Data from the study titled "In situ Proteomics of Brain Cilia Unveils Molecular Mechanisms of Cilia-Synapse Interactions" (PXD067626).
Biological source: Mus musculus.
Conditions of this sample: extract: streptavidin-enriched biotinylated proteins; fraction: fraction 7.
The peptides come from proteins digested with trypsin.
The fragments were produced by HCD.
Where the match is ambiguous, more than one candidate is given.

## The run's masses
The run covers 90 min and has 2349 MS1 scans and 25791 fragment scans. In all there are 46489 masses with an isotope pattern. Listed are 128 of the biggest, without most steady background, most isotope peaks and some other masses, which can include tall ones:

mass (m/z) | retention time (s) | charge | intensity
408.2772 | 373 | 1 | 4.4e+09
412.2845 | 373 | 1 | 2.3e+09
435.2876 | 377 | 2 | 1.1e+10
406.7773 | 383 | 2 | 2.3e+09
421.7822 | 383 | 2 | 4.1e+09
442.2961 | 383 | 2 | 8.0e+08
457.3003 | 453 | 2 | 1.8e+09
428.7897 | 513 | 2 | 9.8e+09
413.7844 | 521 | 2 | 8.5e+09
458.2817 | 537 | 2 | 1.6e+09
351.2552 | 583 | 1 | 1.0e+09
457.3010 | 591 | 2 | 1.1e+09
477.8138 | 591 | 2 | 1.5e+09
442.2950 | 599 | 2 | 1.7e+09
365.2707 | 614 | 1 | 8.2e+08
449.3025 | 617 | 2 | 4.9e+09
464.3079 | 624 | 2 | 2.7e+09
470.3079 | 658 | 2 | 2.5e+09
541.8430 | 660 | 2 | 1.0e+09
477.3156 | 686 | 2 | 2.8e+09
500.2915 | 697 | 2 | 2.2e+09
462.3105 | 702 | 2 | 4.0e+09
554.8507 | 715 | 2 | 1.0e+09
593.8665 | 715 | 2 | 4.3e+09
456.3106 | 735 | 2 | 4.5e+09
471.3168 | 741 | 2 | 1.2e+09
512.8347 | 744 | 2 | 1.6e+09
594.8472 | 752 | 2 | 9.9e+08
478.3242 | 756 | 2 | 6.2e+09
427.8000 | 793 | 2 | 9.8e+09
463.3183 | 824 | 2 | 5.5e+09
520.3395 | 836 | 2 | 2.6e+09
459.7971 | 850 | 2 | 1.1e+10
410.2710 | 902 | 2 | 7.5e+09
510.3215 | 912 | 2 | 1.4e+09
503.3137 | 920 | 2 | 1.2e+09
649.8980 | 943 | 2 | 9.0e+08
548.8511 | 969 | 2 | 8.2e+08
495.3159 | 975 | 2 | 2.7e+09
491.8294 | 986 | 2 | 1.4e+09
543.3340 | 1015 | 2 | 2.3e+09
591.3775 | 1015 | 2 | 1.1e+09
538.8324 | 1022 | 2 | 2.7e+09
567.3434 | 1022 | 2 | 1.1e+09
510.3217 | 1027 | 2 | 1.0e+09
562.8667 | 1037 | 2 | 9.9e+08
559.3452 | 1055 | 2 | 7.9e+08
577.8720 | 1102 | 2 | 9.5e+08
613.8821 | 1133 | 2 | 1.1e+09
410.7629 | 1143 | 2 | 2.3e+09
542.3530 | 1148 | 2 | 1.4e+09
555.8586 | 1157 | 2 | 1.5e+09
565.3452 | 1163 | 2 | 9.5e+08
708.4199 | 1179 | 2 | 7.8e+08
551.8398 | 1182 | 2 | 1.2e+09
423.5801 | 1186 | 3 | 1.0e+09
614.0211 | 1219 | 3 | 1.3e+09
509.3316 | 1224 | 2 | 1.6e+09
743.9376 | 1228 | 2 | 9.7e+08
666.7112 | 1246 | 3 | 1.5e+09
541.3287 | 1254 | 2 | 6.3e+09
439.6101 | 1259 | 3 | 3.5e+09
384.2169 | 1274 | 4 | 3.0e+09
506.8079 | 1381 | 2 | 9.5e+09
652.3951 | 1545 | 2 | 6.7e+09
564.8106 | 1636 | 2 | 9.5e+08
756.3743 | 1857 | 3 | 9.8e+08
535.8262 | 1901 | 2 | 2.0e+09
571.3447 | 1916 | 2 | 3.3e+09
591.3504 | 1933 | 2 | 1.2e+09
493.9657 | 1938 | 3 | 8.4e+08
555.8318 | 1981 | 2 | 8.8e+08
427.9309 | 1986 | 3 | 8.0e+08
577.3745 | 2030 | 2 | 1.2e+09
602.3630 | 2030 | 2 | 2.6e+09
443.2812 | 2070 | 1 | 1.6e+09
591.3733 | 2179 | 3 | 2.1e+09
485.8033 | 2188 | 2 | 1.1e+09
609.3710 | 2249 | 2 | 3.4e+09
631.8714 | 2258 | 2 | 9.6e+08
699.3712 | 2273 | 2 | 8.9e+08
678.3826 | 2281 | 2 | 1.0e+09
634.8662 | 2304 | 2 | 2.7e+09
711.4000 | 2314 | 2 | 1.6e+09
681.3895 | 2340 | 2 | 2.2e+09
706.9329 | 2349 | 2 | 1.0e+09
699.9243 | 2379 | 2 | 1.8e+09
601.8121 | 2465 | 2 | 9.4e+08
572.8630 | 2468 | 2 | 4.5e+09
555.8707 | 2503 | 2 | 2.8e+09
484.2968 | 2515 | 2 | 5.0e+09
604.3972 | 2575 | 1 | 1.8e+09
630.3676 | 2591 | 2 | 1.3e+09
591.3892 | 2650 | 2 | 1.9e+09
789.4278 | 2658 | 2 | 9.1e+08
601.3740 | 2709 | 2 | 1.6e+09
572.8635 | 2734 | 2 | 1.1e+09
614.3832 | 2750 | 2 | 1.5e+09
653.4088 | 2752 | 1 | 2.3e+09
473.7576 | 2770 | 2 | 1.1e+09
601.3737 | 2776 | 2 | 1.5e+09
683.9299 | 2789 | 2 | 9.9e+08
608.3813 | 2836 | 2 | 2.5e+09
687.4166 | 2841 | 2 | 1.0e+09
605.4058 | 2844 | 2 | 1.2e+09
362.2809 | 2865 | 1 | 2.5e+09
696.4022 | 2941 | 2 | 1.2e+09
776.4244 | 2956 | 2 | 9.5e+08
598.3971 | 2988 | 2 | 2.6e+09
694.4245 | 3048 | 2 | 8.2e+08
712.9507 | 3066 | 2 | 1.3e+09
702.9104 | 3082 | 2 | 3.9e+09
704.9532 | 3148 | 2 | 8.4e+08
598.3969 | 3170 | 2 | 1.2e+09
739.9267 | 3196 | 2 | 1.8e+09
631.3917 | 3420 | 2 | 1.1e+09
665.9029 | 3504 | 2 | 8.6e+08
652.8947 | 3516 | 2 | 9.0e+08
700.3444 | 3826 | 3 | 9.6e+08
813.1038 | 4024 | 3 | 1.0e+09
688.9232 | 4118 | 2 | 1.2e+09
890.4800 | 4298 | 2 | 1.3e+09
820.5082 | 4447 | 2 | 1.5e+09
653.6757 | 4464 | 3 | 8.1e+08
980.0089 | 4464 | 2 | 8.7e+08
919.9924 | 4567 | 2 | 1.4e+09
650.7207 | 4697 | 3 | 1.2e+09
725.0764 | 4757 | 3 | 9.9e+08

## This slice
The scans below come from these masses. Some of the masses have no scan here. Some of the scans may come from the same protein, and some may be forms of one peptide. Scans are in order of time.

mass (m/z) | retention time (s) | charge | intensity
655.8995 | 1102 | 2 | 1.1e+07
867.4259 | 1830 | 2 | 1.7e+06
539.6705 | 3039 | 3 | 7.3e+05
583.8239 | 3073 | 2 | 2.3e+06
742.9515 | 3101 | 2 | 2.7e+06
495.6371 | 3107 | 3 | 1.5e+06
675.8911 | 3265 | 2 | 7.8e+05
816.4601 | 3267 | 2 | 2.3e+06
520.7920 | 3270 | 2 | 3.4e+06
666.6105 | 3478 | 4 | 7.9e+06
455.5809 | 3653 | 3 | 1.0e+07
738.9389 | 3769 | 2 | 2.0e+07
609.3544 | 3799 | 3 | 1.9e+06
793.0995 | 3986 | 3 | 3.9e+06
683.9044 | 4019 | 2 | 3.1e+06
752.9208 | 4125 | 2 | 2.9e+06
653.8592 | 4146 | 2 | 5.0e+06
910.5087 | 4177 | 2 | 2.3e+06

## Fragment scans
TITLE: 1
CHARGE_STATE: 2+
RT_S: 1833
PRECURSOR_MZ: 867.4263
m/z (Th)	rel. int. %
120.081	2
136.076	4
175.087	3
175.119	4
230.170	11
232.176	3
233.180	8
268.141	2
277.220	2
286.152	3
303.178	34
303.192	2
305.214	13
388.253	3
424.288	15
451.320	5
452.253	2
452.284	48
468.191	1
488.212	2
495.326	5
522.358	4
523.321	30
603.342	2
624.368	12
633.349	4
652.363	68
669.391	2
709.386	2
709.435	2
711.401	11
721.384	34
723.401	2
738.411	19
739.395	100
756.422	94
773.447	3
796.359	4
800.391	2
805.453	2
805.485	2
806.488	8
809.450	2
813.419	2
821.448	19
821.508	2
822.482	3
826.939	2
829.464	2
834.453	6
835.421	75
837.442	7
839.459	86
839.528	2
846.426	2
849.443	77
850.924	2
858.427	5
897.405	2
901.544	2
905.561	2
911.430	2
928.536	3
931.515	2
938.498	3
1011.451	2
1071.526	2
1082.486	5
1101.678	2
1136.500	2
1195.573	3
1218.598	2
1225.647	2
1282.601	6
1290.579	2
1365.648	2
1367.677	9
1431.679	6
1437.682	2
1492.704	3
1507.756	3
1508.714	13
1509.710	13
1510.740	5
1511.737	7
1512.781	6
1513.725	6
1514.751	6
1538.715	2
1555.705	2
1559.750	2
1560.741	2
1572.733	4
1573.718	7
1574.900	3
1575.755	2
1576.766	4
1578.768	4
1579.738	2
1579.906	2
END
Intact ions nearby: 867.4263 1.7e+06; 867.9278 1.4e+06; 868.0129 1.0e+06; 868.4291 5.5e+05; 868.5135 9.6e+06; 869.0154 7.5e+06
Matches:
#1 (+304.21)-M(+15.99)SLANTGFSSDQR, probability 0.99
Matched peaks: Imm-F 120.081 | y1 175.119 | y2-17 286.152 | y2 303.178 | whole tag 305.214 | b1 452.253 | y4-17 488.212 | a3 624.368 | b3 652.363 | b4 723.401 | b5-64 773.447 | y7 796.359 | a5 809.450 | parent-64^2 835.421 | b5 837.442 | parent-18^2 858.427 | y8 897.405 | b7-64 931.515 | b6 938.498 | y9 1011.451 | y10 1082.486 | y11 1195.573 | y12 1282.601 | b11-64 1367.677 | b11 1431.679 | b12 1559.750 | b12 isotope 1560.741

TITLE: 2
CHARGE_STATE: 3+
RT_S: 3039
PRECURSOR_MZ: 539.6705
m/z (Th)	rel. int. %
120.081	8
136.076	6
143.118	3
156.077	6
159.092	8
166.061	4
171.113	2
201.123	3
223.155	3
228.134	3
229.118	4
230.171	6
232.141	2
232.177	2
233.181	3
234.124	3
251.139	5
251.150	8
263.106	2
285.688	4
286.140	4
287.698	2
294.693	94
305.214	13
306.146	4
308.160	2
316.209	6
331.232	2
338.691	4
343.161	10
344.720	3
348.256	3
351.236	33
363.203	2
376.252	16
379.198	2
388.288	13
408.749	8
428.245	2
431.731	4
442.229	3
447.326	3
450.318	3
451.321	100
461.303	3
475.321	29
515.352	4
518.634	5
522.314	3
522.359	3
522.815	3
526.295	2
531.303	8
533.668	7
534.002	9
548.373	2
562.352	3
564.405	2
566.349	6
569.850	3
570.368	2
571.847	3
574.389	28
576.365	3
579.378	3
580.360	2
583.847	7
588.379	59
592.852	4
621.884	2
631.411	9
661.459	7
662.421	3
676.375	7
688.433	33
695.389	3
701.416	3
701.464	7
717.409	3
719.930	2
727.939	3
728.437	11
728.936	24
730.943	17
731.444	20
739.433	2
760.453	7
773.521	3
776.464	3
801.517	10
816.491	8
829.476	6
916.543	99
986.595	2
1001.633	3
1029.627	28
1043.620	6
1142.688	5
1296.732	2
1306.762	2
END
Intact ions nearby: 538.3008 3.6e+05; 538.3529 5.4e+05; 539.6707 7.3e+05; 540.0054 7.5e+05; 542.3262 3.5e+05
Matches:
#1 (+304.21)-AVVGGLDIHK(+304.21), probability 0.99
Matched peaks: int. GL-28 143.118 | int. GL 171.113 | int. LD-28 201.123 | int. IH-28 223.155 | int. GGL 228.134 | int. LD 229.118 | int. IH 251.150 | int. GLD 286.140 | y2^2 294.693 | whole tag 305.214 | int. GGLD 343.161 | a1 348.256 | y3^2 351.236 | b1 376.252 | y4^2 408.749 | a2 447.326 | y1 451.321 | b2 475.321 | y7^2 522.314 | y7^2 isotope 522.815 | parent-18^3 533.668 | parent-18^3 isotope 534.002 | y2-18 570.368 | y8^2 571.847 | b3 574.389 | b9^2 583.847 | y2 588.379 | b4 631.411 | b5 688.433 | y3 701.464 | a6 773.521 | b6 801.517 | y4 816.491 | b7 916.543 | y6 986.595 | a8 1001.633 | b8 1029.627 | y7 1043.620 | y8 1142.688

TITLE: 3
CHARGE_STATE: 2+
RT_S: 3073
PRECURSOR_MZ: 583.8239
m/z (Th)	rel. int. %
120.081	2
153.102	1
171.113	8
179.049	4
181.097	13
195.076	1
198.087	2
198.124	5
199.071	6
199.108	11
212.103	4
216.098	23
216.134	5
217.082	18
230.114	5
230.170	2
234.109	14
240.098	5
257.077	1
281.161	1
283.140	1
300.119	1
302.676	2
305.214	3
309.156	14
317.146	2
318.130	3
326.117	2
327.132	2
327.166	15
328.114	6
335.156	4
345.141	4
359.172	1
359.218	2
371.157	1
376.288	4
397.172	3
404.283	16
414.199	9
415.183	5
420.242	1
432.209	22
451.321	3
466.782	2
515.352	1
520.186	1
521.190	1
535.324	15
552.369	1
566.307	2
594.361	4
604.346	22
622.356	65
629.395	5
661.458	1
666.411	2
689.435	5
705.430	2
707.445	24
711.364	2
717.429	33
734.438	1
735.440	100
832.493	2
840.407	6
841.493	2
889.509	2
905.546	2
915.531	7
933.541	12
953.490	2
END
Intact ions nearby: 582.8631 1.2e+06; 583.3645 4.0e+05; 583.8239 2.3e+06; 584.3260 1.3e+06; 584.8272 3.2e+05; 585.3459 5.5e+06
Matches:
#1 (+304.21)-VMSLPTQS, probability 0.99
Matched peaks: int. PT-28 171.113 | int. PT-18 181.097 | int. PT 199.108 | int. TQ-18 212.103 | y2-18 216.098 | y2-17 217.082 | int. TQ 230.114 | y2 234.109 | whole tag 305.214 | int. PTQ-18 309.156 | y3-18 317.146 | y3-17 318.130 | int. PTQ 327.166 | y3 335.156 | a1 376.288 | b1 404.283 | y4-18 414.199 | y4-17 415.183 | y4 432.209 | b2 535.324 | a3 594.361 | b3-18 604.346 | b3 622.356 | a4 707.445 | b4-18 717.429 | b4 735.440 | b5 832.493 | a6 905.546 | b6-18 915.531 | b6 933.541

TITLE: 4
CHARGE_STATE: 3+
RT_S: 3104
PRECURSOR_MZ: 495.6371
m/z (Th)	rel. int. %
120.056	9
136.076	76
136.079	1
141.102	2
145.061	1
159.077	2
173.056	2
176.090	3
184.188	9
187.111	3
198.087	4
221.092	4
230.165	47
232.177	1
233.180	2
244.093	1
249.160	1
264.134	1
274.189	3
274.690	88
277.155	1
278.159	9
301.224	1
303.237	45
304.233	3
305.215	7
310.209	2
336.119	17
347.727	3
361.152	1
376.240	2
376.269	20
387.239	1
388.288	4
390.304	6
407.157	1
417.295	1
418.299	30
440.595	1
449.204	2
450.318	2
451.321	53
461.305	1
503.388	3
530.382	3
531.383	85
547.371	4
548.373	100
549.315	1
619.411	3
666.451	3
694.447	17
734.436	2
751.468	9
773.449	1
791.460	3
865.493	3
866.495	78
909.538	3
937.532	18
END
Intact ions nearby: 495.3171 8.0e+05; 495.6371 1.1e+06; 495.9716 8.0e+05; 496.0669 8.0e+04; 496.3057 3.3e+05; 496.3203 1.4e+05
Matches:
#1 (+304.21)-LLYGDAPK(+304.21), probability 0.99
Matched peaks: Imm-Y 136.076 | int. GD-28 145.061 | int. GD 173.056 | int. YG 221.092 | int. GDA 244.093 | int. LY-28 249.160 | y2^2 274.690 | int. LY 277.155 | whole tag 305.215 | y3^2 310.209 | int. YGD 336.119 | a1 390.304 | int. YGDA 407.157 | b1 418.299 | int. LYGD 449.204 | y1 451.321 | a2 503.388 | b2 531.383 | y2 548.373 | y3 619.411 | a3 666.451 | b3 694.447 | y4 734.436 | b4 751.468 | y5-18 773.449 | y5 791.460 | b5 866.495 | a6 909.538 | b6 937.532

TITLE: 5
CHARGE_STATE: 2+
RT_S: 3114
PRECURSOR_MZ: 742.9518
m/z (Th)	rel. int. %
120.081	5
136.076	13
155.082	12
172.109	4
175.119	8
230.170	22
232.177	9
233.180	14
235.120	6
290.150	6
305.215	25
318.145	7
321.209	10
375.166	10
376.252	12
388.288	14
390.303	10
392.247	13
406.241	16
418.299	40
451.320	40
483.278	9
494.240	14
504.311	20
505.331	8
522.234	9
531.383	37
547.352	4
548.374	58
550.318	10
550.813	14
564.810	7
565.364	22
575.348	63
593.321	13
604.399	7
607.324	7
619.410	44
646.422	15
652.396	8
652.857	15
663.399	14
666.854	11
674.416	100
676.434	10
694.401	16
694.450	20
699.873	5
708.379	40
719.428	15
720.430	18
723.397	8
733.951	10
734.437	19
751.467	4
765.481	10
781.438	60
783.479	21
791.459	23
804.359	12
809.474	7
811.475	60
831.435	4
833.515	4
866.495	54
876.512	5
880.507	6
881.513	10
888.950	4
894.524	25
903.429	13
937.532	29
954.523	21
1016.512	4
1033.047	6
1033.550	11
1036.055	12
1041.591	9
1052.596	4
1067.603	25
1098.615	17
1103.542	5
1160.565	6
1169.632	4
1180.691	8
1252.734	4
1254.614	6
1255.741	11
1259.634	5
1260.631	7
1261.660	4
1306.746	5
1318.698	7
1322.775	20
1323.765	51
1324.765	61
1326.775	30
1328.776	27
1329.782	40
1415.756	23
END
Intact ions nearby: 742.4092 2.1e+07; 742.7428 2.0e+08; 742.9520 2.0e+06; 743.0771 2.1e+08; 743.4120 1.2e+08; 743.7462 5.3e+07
Same neutral mass as scan 4, at another charge and at about the same time. The peaks in common include scan 4's b4, b5, b6, y1, y2, y3, y4 and y5.
Matches:
#1 (+304.21)-LLYGDAPK(+304.21), probability 0.99
Matched peaks: Imm-Y 136.076 | whole tag 305.215 | a1 390.303 | b1 418.299 | y1 451.320 | b2 531.383 | y2 548.374 | y3 619.410 | b3-18 676.434 | b3 694.450 | parent-18^2 733.951 | y4 734.437 | b4 751.467 | y5 791.459 | b5 866.495 | b6 937.532 | y6 954.523 | y7 1067.603

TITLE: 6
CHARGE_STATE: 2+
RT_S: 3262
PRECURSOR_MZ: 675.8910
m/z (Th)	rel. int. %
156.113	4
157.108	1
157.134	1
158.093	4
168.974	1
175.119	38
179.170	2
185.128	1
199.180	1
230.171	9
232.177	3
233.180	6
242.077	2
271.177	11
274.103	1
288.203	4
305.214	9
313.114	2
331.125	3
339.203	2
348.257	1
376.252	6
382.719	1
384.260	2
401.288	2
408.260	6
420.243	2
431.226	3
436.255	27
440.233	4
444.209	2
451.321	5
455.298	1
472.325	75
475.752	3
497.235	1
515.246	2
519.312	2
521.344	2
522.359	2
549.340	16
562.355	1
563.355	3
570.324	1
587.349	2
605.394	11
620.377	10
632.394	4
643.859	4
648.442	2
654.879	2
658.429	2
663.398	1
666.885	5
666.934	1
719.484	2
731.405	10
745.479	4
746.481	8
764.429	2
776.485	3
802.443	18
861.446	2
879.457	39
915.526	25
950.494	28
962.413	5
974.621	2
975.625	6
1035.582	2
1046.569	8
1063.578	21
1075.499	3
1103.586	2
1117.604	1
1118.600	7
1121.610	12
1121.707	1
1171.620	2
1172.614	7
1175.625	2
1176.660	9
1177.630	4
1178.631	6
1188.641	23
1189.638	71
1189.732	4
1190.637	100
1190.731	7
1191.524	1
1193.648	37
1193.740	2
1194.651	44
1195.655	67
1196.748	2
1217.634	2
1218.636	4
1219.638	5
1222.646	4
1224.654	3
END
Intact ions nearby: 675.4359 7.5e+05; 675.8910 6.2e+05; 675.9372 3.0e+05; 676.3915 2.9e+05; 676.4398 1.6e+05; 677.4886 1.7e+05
Matches:
#1 (+304.21)-MLAGSDAIIR, probability 0.99
Matched peaks: y1-18 157.108 | y1-17 158.093 | y1 175.119 | y2-17 271.177 | int. SDA 274.103 | y2 288.203 | whole tag 305.214 | int. AGSD 331.125 | y3-17 384.260 | y3 401.288 | a1 408.260 | b1 436.255 | y4-17 455.298 | y4 472.325 | a2 521.344 | b2 549.340 | y5-17 570.324 | y5 587.349 | b3 620.377 | parent-18^2 666.885 | y7 731.405 | b5 764.429 | y8 802.443 | b6-18 861.446 | b6 879.457 | y9 915.526 | b7 950.494 | a8 1035.582 | b8 1063.578 | b9 1176.660

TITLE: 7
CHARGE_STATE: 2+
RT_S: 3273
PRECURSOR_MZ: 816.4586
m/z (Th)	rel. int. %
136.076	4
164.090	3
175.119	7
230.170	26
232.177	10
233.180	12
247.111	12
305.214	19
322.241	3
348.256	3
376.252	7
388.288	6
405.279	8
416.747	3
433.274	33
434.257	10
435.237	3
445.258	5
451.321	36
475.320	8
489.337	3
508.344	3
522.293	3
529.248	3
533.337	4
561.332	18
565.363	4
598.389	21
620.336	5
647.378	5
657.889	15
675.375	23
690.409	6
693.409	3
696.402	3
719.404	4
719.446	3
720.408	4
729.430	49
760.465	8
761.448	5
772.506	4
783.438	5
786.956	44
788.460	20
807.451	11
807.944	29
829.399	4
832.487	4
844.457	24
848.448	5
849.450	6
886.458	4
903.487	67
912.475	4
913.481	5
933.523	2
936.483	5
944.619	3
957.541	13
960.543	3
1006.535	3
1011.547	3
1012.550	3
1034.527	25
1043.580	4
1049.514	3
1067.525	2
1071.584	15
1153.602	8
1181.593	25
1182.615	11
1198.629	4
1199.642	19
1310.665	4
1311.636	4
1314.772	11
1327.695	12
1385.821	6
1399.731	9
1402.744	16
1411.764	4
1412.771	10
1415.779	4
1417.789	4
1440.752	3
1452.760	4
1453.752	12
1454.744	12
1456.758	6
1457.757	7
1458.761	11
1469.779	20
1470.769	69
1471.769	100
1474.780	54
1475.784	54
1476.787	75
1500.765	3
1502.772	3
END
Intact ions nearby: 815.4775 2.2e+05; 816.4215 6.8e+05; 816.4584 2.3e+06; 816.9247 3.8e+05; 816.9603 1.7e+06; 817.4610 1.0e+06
Matches:
#1 (+304.21)-QQNLDMFK(+304.21), probability 0.99
Matched peaks: whole tag 305.214 | a1 405.279 | b1 433.274 | y1 451.321 | a2 533.337 | b2 561.332 | y2 598.389 | a3 647.378 | b3 675.375 | y3 729.430 | a4 760.465 | b4 788.460 | parent-18^2 807.451 | parent-17^2 807.944 | y4 844.457 | b5-17 886.458 | b5 903.487 | y5 957.541 | a6 1006.535 | b6 1034.527 | y6 1071.584 | a7 1153.602 | b7 1181.593 | y7-17 1182.615 | y7 1199.642

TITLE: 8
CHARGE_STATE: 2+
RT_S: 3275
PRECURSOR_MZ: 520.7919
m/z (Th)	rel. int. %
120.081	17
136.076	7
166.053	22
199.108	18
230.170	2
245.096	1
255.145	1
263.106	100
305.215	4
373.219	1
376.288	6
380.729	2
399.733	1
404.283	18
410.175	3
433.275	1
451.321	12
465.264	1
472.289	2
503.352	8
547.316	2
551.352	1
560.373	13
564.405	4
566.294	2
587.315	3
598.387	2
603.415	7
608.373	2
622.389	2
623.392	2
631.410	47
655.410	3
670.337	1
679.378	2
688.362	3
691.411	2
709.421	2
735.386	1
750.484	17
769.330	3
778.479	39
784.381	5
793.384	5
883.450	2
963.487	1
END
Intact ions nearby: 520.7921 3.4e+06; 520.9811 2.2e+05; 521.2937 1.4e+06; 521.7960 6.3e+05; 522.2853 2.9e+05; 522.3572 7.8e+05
Matches:
#1 (+304.21)-VVGAFPM(+15.99), probability 0.99
Matched peaks: Imm-F 120.081 | y1 166.053 | y2-64 199.108 | y2-18 245.096 | y2 263.106 | whole tag 305.215 | a1 376.288 | b1 404.283 | y3 410.175 | b2 503.352 | b3 560.373 | a4 603.415 | b4 631.410 | a5 750.484 | b5 778.479

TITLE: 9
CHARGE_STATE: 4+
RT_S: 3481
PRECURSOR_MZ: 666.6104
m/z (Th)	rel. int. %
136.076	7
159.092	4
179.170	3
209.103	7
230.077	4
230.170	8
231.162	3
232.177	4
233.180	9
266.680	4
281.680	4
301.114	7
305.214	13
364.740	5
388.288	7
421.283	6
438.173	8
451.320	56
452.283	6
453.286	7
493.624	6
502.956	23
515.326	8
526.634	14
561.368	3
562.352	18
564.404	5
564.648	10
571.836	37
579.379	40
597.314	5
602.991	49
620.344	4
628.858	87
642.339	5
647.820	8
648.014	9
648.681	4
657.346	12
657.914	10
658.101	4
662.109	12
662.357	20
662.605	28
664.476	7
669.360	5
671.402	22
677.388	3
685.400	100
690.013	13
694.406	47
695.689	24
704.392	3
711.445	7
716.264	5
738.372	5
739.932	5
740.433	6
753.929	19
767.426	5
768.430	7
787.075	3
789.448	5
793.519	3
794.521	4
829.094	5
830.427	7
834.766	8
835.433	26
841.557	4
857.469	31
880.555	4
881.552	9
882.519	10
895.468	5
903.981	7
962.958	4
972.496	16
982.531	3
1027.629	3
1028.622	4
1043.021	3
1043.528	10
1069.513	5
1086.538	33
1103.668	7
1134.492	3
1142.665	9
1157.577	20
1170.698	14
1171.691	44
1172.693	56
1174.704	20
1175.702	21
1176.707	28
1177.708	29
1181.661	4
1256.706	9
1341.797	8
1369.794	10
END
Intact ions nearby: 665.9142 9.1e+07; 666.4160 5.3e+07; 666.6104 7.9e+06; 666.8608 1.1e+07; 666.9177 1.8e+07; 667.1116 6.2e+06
Matches:
#1 (+304.21)-RAPVIWDNIHANDYDQK(+304.21), probability 0.99
Matched peaks: Imm-Y 136.076 | Imm-W 159.092 | int. HA 209.103 | int. DN 230.077 | b1^2 231.162 | b2^2 266.680 | y2-17^2 281.680 | int. AND 301.114 | whole tag 305.214 | b4^2 364.740 | b5^2 421.283 | int. HAND 438.173 | y1 451.320 | b10^3 502.956 | b2-17 515.326 | b11^3 526.634 | y2-18 561.368 | y2-17 562.352 | b12^3 564.648 | b7^2 571.836 | y2 579.379 | b13^3 602.991 | b8-17^2 620.344 | b8^2 628.858 | y8^2 647.820 | b14^3 657.346 | parent-18^4 662.109 | parent-17^4 662.357 | parent-17^4 isotope 662.605 | b9^2 685.400 | y3 694.406 | b15^3 695.689 | b4-17 711.445 | b16^3 738.372 | b10^2 753.929 | b11^2 789.448 | b5 841.557 | y4 857.469 | b13-17^2 895.468 | b13^2 903.981 | y5 972.496 | b6 1027.629 | b15^2 1043.021 | y6-17 1069.513 | y6 1086.538 | b7 1142.665 | y7 1157.577 | b8 1256.706 | a9 1341.797 | b9 1369.794

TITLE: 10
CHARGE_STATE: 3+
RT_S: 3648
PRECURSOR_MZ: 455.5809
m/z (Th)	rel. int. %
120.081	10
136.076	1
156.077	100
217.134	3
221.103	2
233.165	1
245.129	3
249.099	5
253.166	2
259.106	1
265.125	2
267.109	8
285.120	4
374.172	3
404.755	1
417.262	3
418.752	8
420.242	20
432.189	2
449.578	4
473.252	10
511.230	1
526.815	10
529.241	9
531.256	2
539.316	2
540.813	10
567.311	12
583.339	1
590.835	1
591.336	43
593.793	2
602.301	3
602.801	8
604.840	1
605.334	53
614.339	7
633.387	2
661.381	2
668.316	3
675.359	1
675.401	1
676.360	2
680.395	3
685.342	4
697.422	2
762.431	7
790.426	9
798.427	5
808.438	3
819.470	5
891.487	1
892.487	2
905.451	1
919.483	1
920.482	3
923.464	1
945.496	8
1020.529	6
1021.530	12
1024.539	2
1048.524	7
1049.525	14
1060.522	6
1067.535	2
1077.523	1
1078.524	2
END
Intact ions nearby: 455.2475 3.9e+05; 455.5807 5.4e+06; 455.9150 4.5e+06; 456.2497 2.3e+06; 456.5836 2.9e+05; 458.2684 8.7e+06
Matches: unassigned

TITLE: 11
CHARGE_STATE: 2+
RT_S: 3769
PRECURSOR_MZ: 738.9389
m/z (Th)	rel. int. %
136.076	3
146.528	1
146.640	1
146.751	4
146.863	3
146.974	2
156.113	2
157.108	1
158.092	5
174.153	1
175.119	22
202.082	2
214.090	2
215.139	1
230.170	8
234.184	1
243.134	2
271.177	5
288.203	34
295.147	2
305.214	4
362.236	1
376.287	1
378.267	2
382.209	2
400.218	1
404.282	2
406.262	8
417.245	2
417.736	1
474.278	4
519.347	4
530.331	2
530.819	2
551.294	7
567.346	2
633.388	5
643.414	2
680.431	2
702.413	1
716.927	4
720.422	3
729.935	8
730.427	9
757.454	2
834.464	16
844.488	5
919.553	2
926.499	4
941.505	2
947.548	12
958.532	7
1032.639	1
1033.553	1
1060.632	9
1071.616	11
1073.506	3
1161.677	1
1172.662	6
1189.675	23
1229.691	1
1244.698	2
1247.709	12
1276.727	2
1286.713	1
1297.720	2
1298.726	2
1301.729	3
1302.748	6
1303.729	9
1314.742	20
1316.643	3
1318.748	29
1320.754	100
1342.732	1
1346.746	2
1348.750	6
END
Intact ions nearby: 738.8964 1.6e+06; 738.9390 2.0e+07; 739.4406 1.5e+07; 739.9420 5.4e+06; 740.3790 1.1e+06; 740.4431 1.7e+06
Matches:
#1 (+304.21)-TLNSNLLEIR, probability 0.99
Matched peaks: y1-18 157.108 | y1-17 158.092 | y1 175.119 | int. NS 202.082 | int. LE-28 215.139 | int. LE 243.134 | y2-17 271.177 | y2 288.203 | whole tag 305.214 | a1 378.267 | y3-17 400.218 | b1 406.262 | y3 417.245 | b2 519.347 | y4 530.331 | b3 633.388 | y5 643.414 | b4-18 702.413 | b4 720.422 | parent-18^2 729.935 | parent-17^2 730.427 | y6 757.454 | b5 834.464 | y7 844.488 | a6 919.553 | y8-17 941.505 | b6 947.548 | y8 958.532 | a7 1032.639 | b7 1060.632 | y9 1071.616 | a8 1161.677 | b8 1189.675 | b9 1302.748

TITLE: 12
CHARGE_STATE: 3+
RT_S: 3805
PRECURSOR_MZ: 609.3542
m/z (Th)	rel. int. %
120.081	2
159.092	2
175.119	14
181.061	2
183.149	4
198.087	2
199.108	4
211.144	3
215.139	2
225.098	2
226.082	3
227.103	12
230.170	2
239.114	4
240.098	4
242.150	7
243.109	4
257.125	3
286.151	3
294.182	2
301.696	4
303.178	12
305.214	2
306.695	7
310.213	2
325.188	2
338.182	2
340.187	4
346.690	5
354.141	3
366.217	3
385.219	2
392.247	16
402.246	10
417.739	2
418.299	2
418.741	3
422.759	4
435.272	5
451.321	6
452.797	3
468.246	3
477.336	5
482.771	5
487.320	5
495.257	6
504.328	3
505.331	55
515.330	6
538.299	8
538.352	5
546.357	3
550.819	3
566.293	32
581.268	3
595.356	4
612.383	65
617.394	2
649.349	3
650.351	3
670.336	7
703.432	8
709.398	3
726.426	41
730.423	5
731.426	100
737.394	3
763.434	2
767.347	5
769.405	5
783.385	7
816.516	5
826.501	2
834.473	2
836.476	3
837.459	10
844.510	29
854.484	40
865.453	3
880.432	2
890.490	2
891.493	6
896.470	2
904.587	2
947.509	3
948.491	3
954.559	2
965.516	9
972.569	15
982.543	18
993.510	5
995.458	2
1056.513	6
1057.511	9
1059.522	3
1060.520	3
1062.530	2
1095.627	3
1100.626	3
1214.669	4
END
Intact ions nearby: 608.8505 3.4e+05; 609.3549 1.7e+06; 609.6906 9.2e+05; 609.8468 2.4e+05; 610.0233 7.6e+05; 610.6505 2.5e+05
Matches:
#1 (+304.21)-SLPELQQNPLVQR, probability 0.99
Matched peaks: y1 175.119 | int. LP-28 183.149 | int. PE-28 199.108 | int. LP 211.144 | int. PE 227.103 | int. LQ 242.150 | int. QN 243.109 | int. QQ 257.125 | y2-17 286.151 | y2 303.178 | whole tag 305.214 | y5^2 306.695 | int. PLV 310.213 | int. NPL 325.188 | int. LPE 340.187 | y3-17 385.219 | b1 392.247 | y3 402.246 | int. PELQ 468.246 | a2 477.336 | b2-18 487.320 | b2 505.331 | y4 515.330 | y5-17 595.356 | y5 612.383 | a4 703.432 | y6-17 709.398 | y6 726.426 | b4 731.426 | a5 816.516 | b5-18 826.501 | y7-17 837.459 | b5 844.510 | y7 854.484 | b6-18 954.559 | y8-17 965.516 | b6 972.569 | y8 982.543 | y9 1095.627 | b7 1100.626 | b8 1214.669

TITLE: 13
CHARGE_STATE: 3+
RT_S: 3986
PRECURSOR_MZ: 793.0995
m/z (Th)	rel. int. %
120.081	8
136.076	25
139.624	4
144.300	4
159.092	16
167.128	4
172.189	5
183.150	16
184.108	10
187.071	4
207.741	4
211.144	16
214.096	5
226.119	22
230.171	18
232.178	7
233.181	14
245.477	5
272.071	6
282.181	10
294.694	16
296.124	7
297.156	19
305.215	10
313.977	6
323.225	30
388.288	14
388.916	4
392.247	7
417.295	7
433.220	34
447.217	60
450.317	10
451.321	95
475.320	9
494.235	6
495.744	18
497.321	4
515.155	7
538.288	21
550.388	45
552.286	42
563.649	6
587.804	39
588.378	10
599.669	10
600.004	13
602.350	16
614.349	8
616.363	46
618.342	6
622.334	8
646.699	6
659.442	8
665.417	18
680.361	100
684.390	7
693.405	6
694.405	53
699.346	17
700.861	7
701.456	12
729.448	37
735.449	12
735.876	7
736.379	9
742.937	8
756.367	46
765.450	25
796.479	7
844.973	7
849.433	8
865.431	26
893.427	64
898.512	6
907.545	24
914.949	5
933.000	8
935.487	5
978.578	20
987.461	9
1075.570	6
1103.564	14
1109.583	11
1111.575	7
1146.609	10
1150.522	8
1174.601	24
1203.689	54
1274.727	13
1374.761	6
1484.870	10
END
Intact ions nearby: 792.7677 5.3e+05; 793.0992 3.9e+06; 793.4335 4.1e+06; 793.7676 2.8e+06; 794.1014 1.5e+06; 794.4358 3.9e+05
Matches:
#1 (+304.21)-SC(+57.02)FGHPLAPQALEDVK(+304.21), probability 0.99
Matched peaks: Imm-F 120.081 | int. PL-28 183.150 | int. PL 211.144 | int. PQ 226.119 | int. PLA 282.181 | int. APQ 297.156 | whole tag 305.215 | b1 392.247 | b5^2 447.217 | y1 451.321 | b6^2 495.744 | y2 550.388 | b8^2 587.804 | y8^2 602.350 | y3 665.417 | y10^2 694.405 | b3 699.346 | b11^2 735.876 | b11^2 isotope 736.379 | y11^2 742.937 | b4 756.367 | a5 865.431 | b5 893.427 | y5 907.545 | y6 978.578 | a7 1075.570 | b7 1103.564 | a8 1146.609 | b8 1174.601 | y8 1203.689 | y9 1274.727 | y11 1484.870

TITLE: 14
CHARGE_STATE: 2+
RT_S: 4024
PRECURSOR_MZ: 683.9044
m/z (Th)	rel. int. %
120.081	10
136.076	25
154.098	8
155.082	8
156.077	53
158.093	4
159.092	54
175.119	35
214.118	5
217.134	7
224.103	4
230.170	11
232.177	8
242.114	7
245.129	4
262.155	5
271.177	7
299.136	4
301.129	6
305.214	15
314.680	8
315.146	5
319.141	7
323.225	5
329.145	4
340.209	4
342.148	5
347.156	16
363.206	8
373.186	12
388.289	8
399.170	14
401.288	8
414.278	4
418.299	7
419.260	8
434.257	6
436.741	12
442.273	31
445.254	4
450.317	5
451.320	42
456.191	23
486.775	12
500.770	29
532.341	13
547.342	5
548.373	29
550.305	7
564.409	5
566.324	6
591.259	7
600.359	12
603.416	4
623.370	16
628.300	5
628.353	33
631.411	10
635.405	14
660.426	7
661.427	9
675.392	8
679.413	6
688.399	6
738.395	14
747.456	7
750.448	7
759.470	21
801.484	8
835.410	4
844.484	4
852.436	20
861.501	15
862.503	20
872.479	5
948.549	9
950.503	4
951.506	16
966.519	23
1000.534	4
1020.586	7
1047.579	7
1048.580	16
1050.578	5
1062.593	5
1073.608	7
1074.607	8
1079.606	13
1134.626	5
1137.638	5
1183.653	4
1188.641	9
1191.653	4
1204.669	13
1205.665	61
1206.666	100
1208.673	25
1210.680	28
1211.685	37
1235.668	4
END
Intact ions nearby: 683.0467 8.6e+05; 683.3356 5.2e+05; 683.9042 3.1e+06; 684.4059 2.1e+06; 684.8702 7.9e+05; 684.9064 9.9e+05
Matches:
#1 (+304.21)-NFIASEIIR, probability 0.85
Matched peaks: Imm-F 120.081 | y1-17 158.093 | y1 175.119 | y2-17 271.177 | whole tag 305.214 | y3 401.288 | b1 419.260 | b2 566.324 | parent-17^2 675.392 | b3 679.413 | y6 688.399 | b4 750.448 | y7 801.484 | y8 948.549 | b6 966.519 | b7 1079.606

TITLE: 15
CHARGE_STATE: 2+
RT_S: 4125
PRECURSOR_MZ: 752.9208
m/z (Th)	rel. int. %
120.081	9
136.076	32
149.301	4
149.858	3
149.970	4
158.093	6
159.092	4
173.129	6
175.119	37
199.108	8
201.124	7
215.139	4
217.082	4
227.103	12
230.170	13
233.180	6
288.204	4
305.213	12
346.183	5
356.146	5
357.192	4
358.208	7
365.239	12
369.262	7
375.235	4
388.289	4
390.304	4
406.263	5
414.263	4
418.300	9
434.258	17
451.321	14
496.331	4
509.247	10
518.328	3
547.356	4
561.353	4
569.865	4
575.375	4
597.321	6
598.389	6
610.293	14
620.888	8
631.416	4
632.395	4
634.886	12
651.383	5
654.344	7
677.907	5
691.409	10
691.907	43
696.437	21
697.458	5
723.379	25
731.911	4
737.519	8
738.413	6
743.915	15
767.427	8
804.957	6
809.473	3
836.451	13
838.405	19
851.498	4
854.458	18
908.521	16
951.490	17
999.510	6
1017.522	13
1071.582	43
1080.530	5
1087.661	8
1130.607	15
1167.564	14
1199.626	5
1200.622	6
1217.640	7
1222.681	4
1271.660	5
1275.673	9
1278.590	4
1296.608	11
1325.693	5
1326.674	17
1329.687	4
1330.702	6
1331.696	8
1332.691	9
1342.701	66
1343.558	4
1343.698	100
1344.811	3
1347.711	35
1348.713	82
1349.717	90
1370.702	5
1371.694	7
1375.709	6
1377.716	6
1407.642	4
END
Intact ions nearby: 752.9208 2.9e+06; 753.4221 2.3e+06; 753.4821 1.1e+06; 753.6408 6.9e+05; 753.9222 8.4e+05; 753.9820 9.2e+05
Matches:
#1 (+304.21)-EYGLSYLSLR, probability 0.99
Matched peaks: Imm-Y 136.076 | y1-17 158.093 | y1 175.119 | y2 288.204 | whole tag 305.213 | y3-17 358.208 | y3 375.235 | a1 406.263 | b1 434.258 | b2 597.321 | y5 651.383 | b3 654.344 | y6 738.413 | parent-18^2 743.915 | b4 767.427 | b5-18 836.451 | y7 851.498 | b5 854.458 | y8 908.521 | b6-18 999.510 | b6 1017.522 | y9 1071.582 | b7 1130.607 | b8-18 1199.626 | b8-18 isotope 1200.622 | b8 1217.640

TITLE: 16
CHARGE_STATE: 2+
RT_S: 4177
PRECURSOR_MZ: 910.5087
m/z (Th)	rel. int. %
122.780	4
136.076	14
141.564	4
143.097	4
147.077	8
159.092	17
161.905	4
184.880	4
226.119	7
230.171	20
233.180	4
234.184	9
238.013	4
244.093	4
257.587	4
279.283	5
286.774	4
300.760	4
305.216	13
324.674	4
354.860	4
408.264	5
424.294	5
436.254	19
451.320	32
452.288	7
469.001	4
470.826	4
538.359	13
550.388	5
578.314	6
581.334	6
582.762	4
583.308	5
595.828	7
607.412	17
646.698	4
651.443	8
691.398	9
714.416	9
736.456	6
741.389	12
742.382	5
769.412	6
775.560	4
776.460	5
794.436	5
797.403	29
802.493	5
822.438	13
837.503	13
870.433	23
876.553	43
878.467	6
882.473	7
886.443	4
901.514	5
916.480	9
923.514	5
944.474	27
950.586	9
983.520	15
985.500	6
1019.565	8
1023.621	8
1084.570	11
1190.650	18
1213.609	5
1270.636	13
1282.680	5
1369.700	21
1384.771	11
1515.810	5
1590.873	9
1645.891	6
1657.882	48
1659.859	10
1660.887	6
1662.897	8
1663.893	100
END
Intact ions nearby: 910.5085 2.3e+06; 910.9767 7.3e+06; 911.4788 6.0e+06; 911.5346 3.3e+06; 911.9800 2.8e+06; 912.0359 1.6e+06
Matches:
#1 (+304.21)-MTGFELTEGVK(+304.21), probability 0.99
Matched peaks: whole tag 305.216 | a1 408.264 | b1 436.254 | y1 451.320 | y2 550.388 | y3 607.412 | y4 736.456 | b4 741.389 | y5 837.503 | b5 870.433 | parent-18^2 901.514 | y6 950.586 | b6 983.520 | b7 1084.570 | b8 1213.609 | b9 1270.636 | b10 1369.700 | y10 1384.771

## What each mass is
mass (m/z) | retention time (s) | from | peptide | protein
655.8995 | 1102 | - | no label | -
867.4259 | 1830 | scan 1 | (+304.21)-M(+15.99)SLANTGFSSDQR | Rasgrf1
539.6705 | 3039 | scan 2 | (+304.21)-AVVGGLDIHK(+304.21) | Ppp3r1
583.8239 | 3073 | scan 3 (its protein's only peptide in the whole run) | (+304.21)-VMSLPTQS | Stxbp5 (rests on one peptide)
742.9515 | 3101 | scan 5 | (+304.21)-LLYGDAPK(+304.21) | Rasgrf1
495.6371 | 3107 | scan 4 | (+304.21)-LLYGDAPK(+304.21) | Rasgrf1
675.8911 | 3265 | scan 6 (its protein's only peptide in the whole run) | (+304.21)-MLAGSDAIIR | Arhgef17 (rests on one peptide)
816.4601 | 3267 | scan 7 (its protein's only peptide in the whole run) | (+304.21)-QQNLDMFK(+304.21) | Clvs2 (rests on one peptide)
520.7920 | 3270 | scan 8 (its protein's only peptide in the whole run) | (+304.21)-VVGAFPM(+15.99) | Opa3 (rests on one peptide)
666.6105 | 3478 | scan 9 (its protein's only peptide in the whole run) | (+304.21)-RAPVIWDNIHANDYDQK(+304.21) | Oga (rests on one peptide)
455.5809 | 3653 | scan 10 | no label | -
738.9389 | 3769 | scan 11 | (+304.21)-TLNSNLLEIR | DSG1 of Homo sapiens, a contaminant
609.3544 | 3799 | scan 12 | (+304.21)-SLPELQQNPLVQR | Ppp3r1
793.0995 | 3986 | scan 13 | (+304.21)-SC(+57.02)FGHPLAPQALEDVK(+304.21) | Rhot2
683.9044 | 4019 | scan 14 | (+304.21)-NFIASEIIR | Rasgrf1
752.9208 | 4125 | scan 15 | (+304.21)-EYGLSYLSLR | Slc4a10
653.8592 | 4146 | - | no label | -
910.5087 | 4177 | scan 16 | (+304.21)-MTGFELTEGVK(+304.21) | DSG1 of Homo sapiens, a contaminant

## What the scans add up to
- Scans 1, 4, 5 and 14: 3 peptides of Ras-specific guanine nucleotide-releasing factor 1 (Rasgrf1, P27671). These scans cover residues 710-717, 915-927 and 1080-1088 of its 1262 residues.
- Scans 2 and 12: 2 peptides of Calcineurin subunit B type 1 (Ppp3r1, Q63810). These scans cover residues 45-57 and 155-164 of its 170 residues.
- Scans 11 and 16: 2 peptides of Desmoglein-1 (DSG1, Q02413, Homo sapiens), a common contaminant. These scans cover residues 282-291 and 651-661 of its 1049 residues.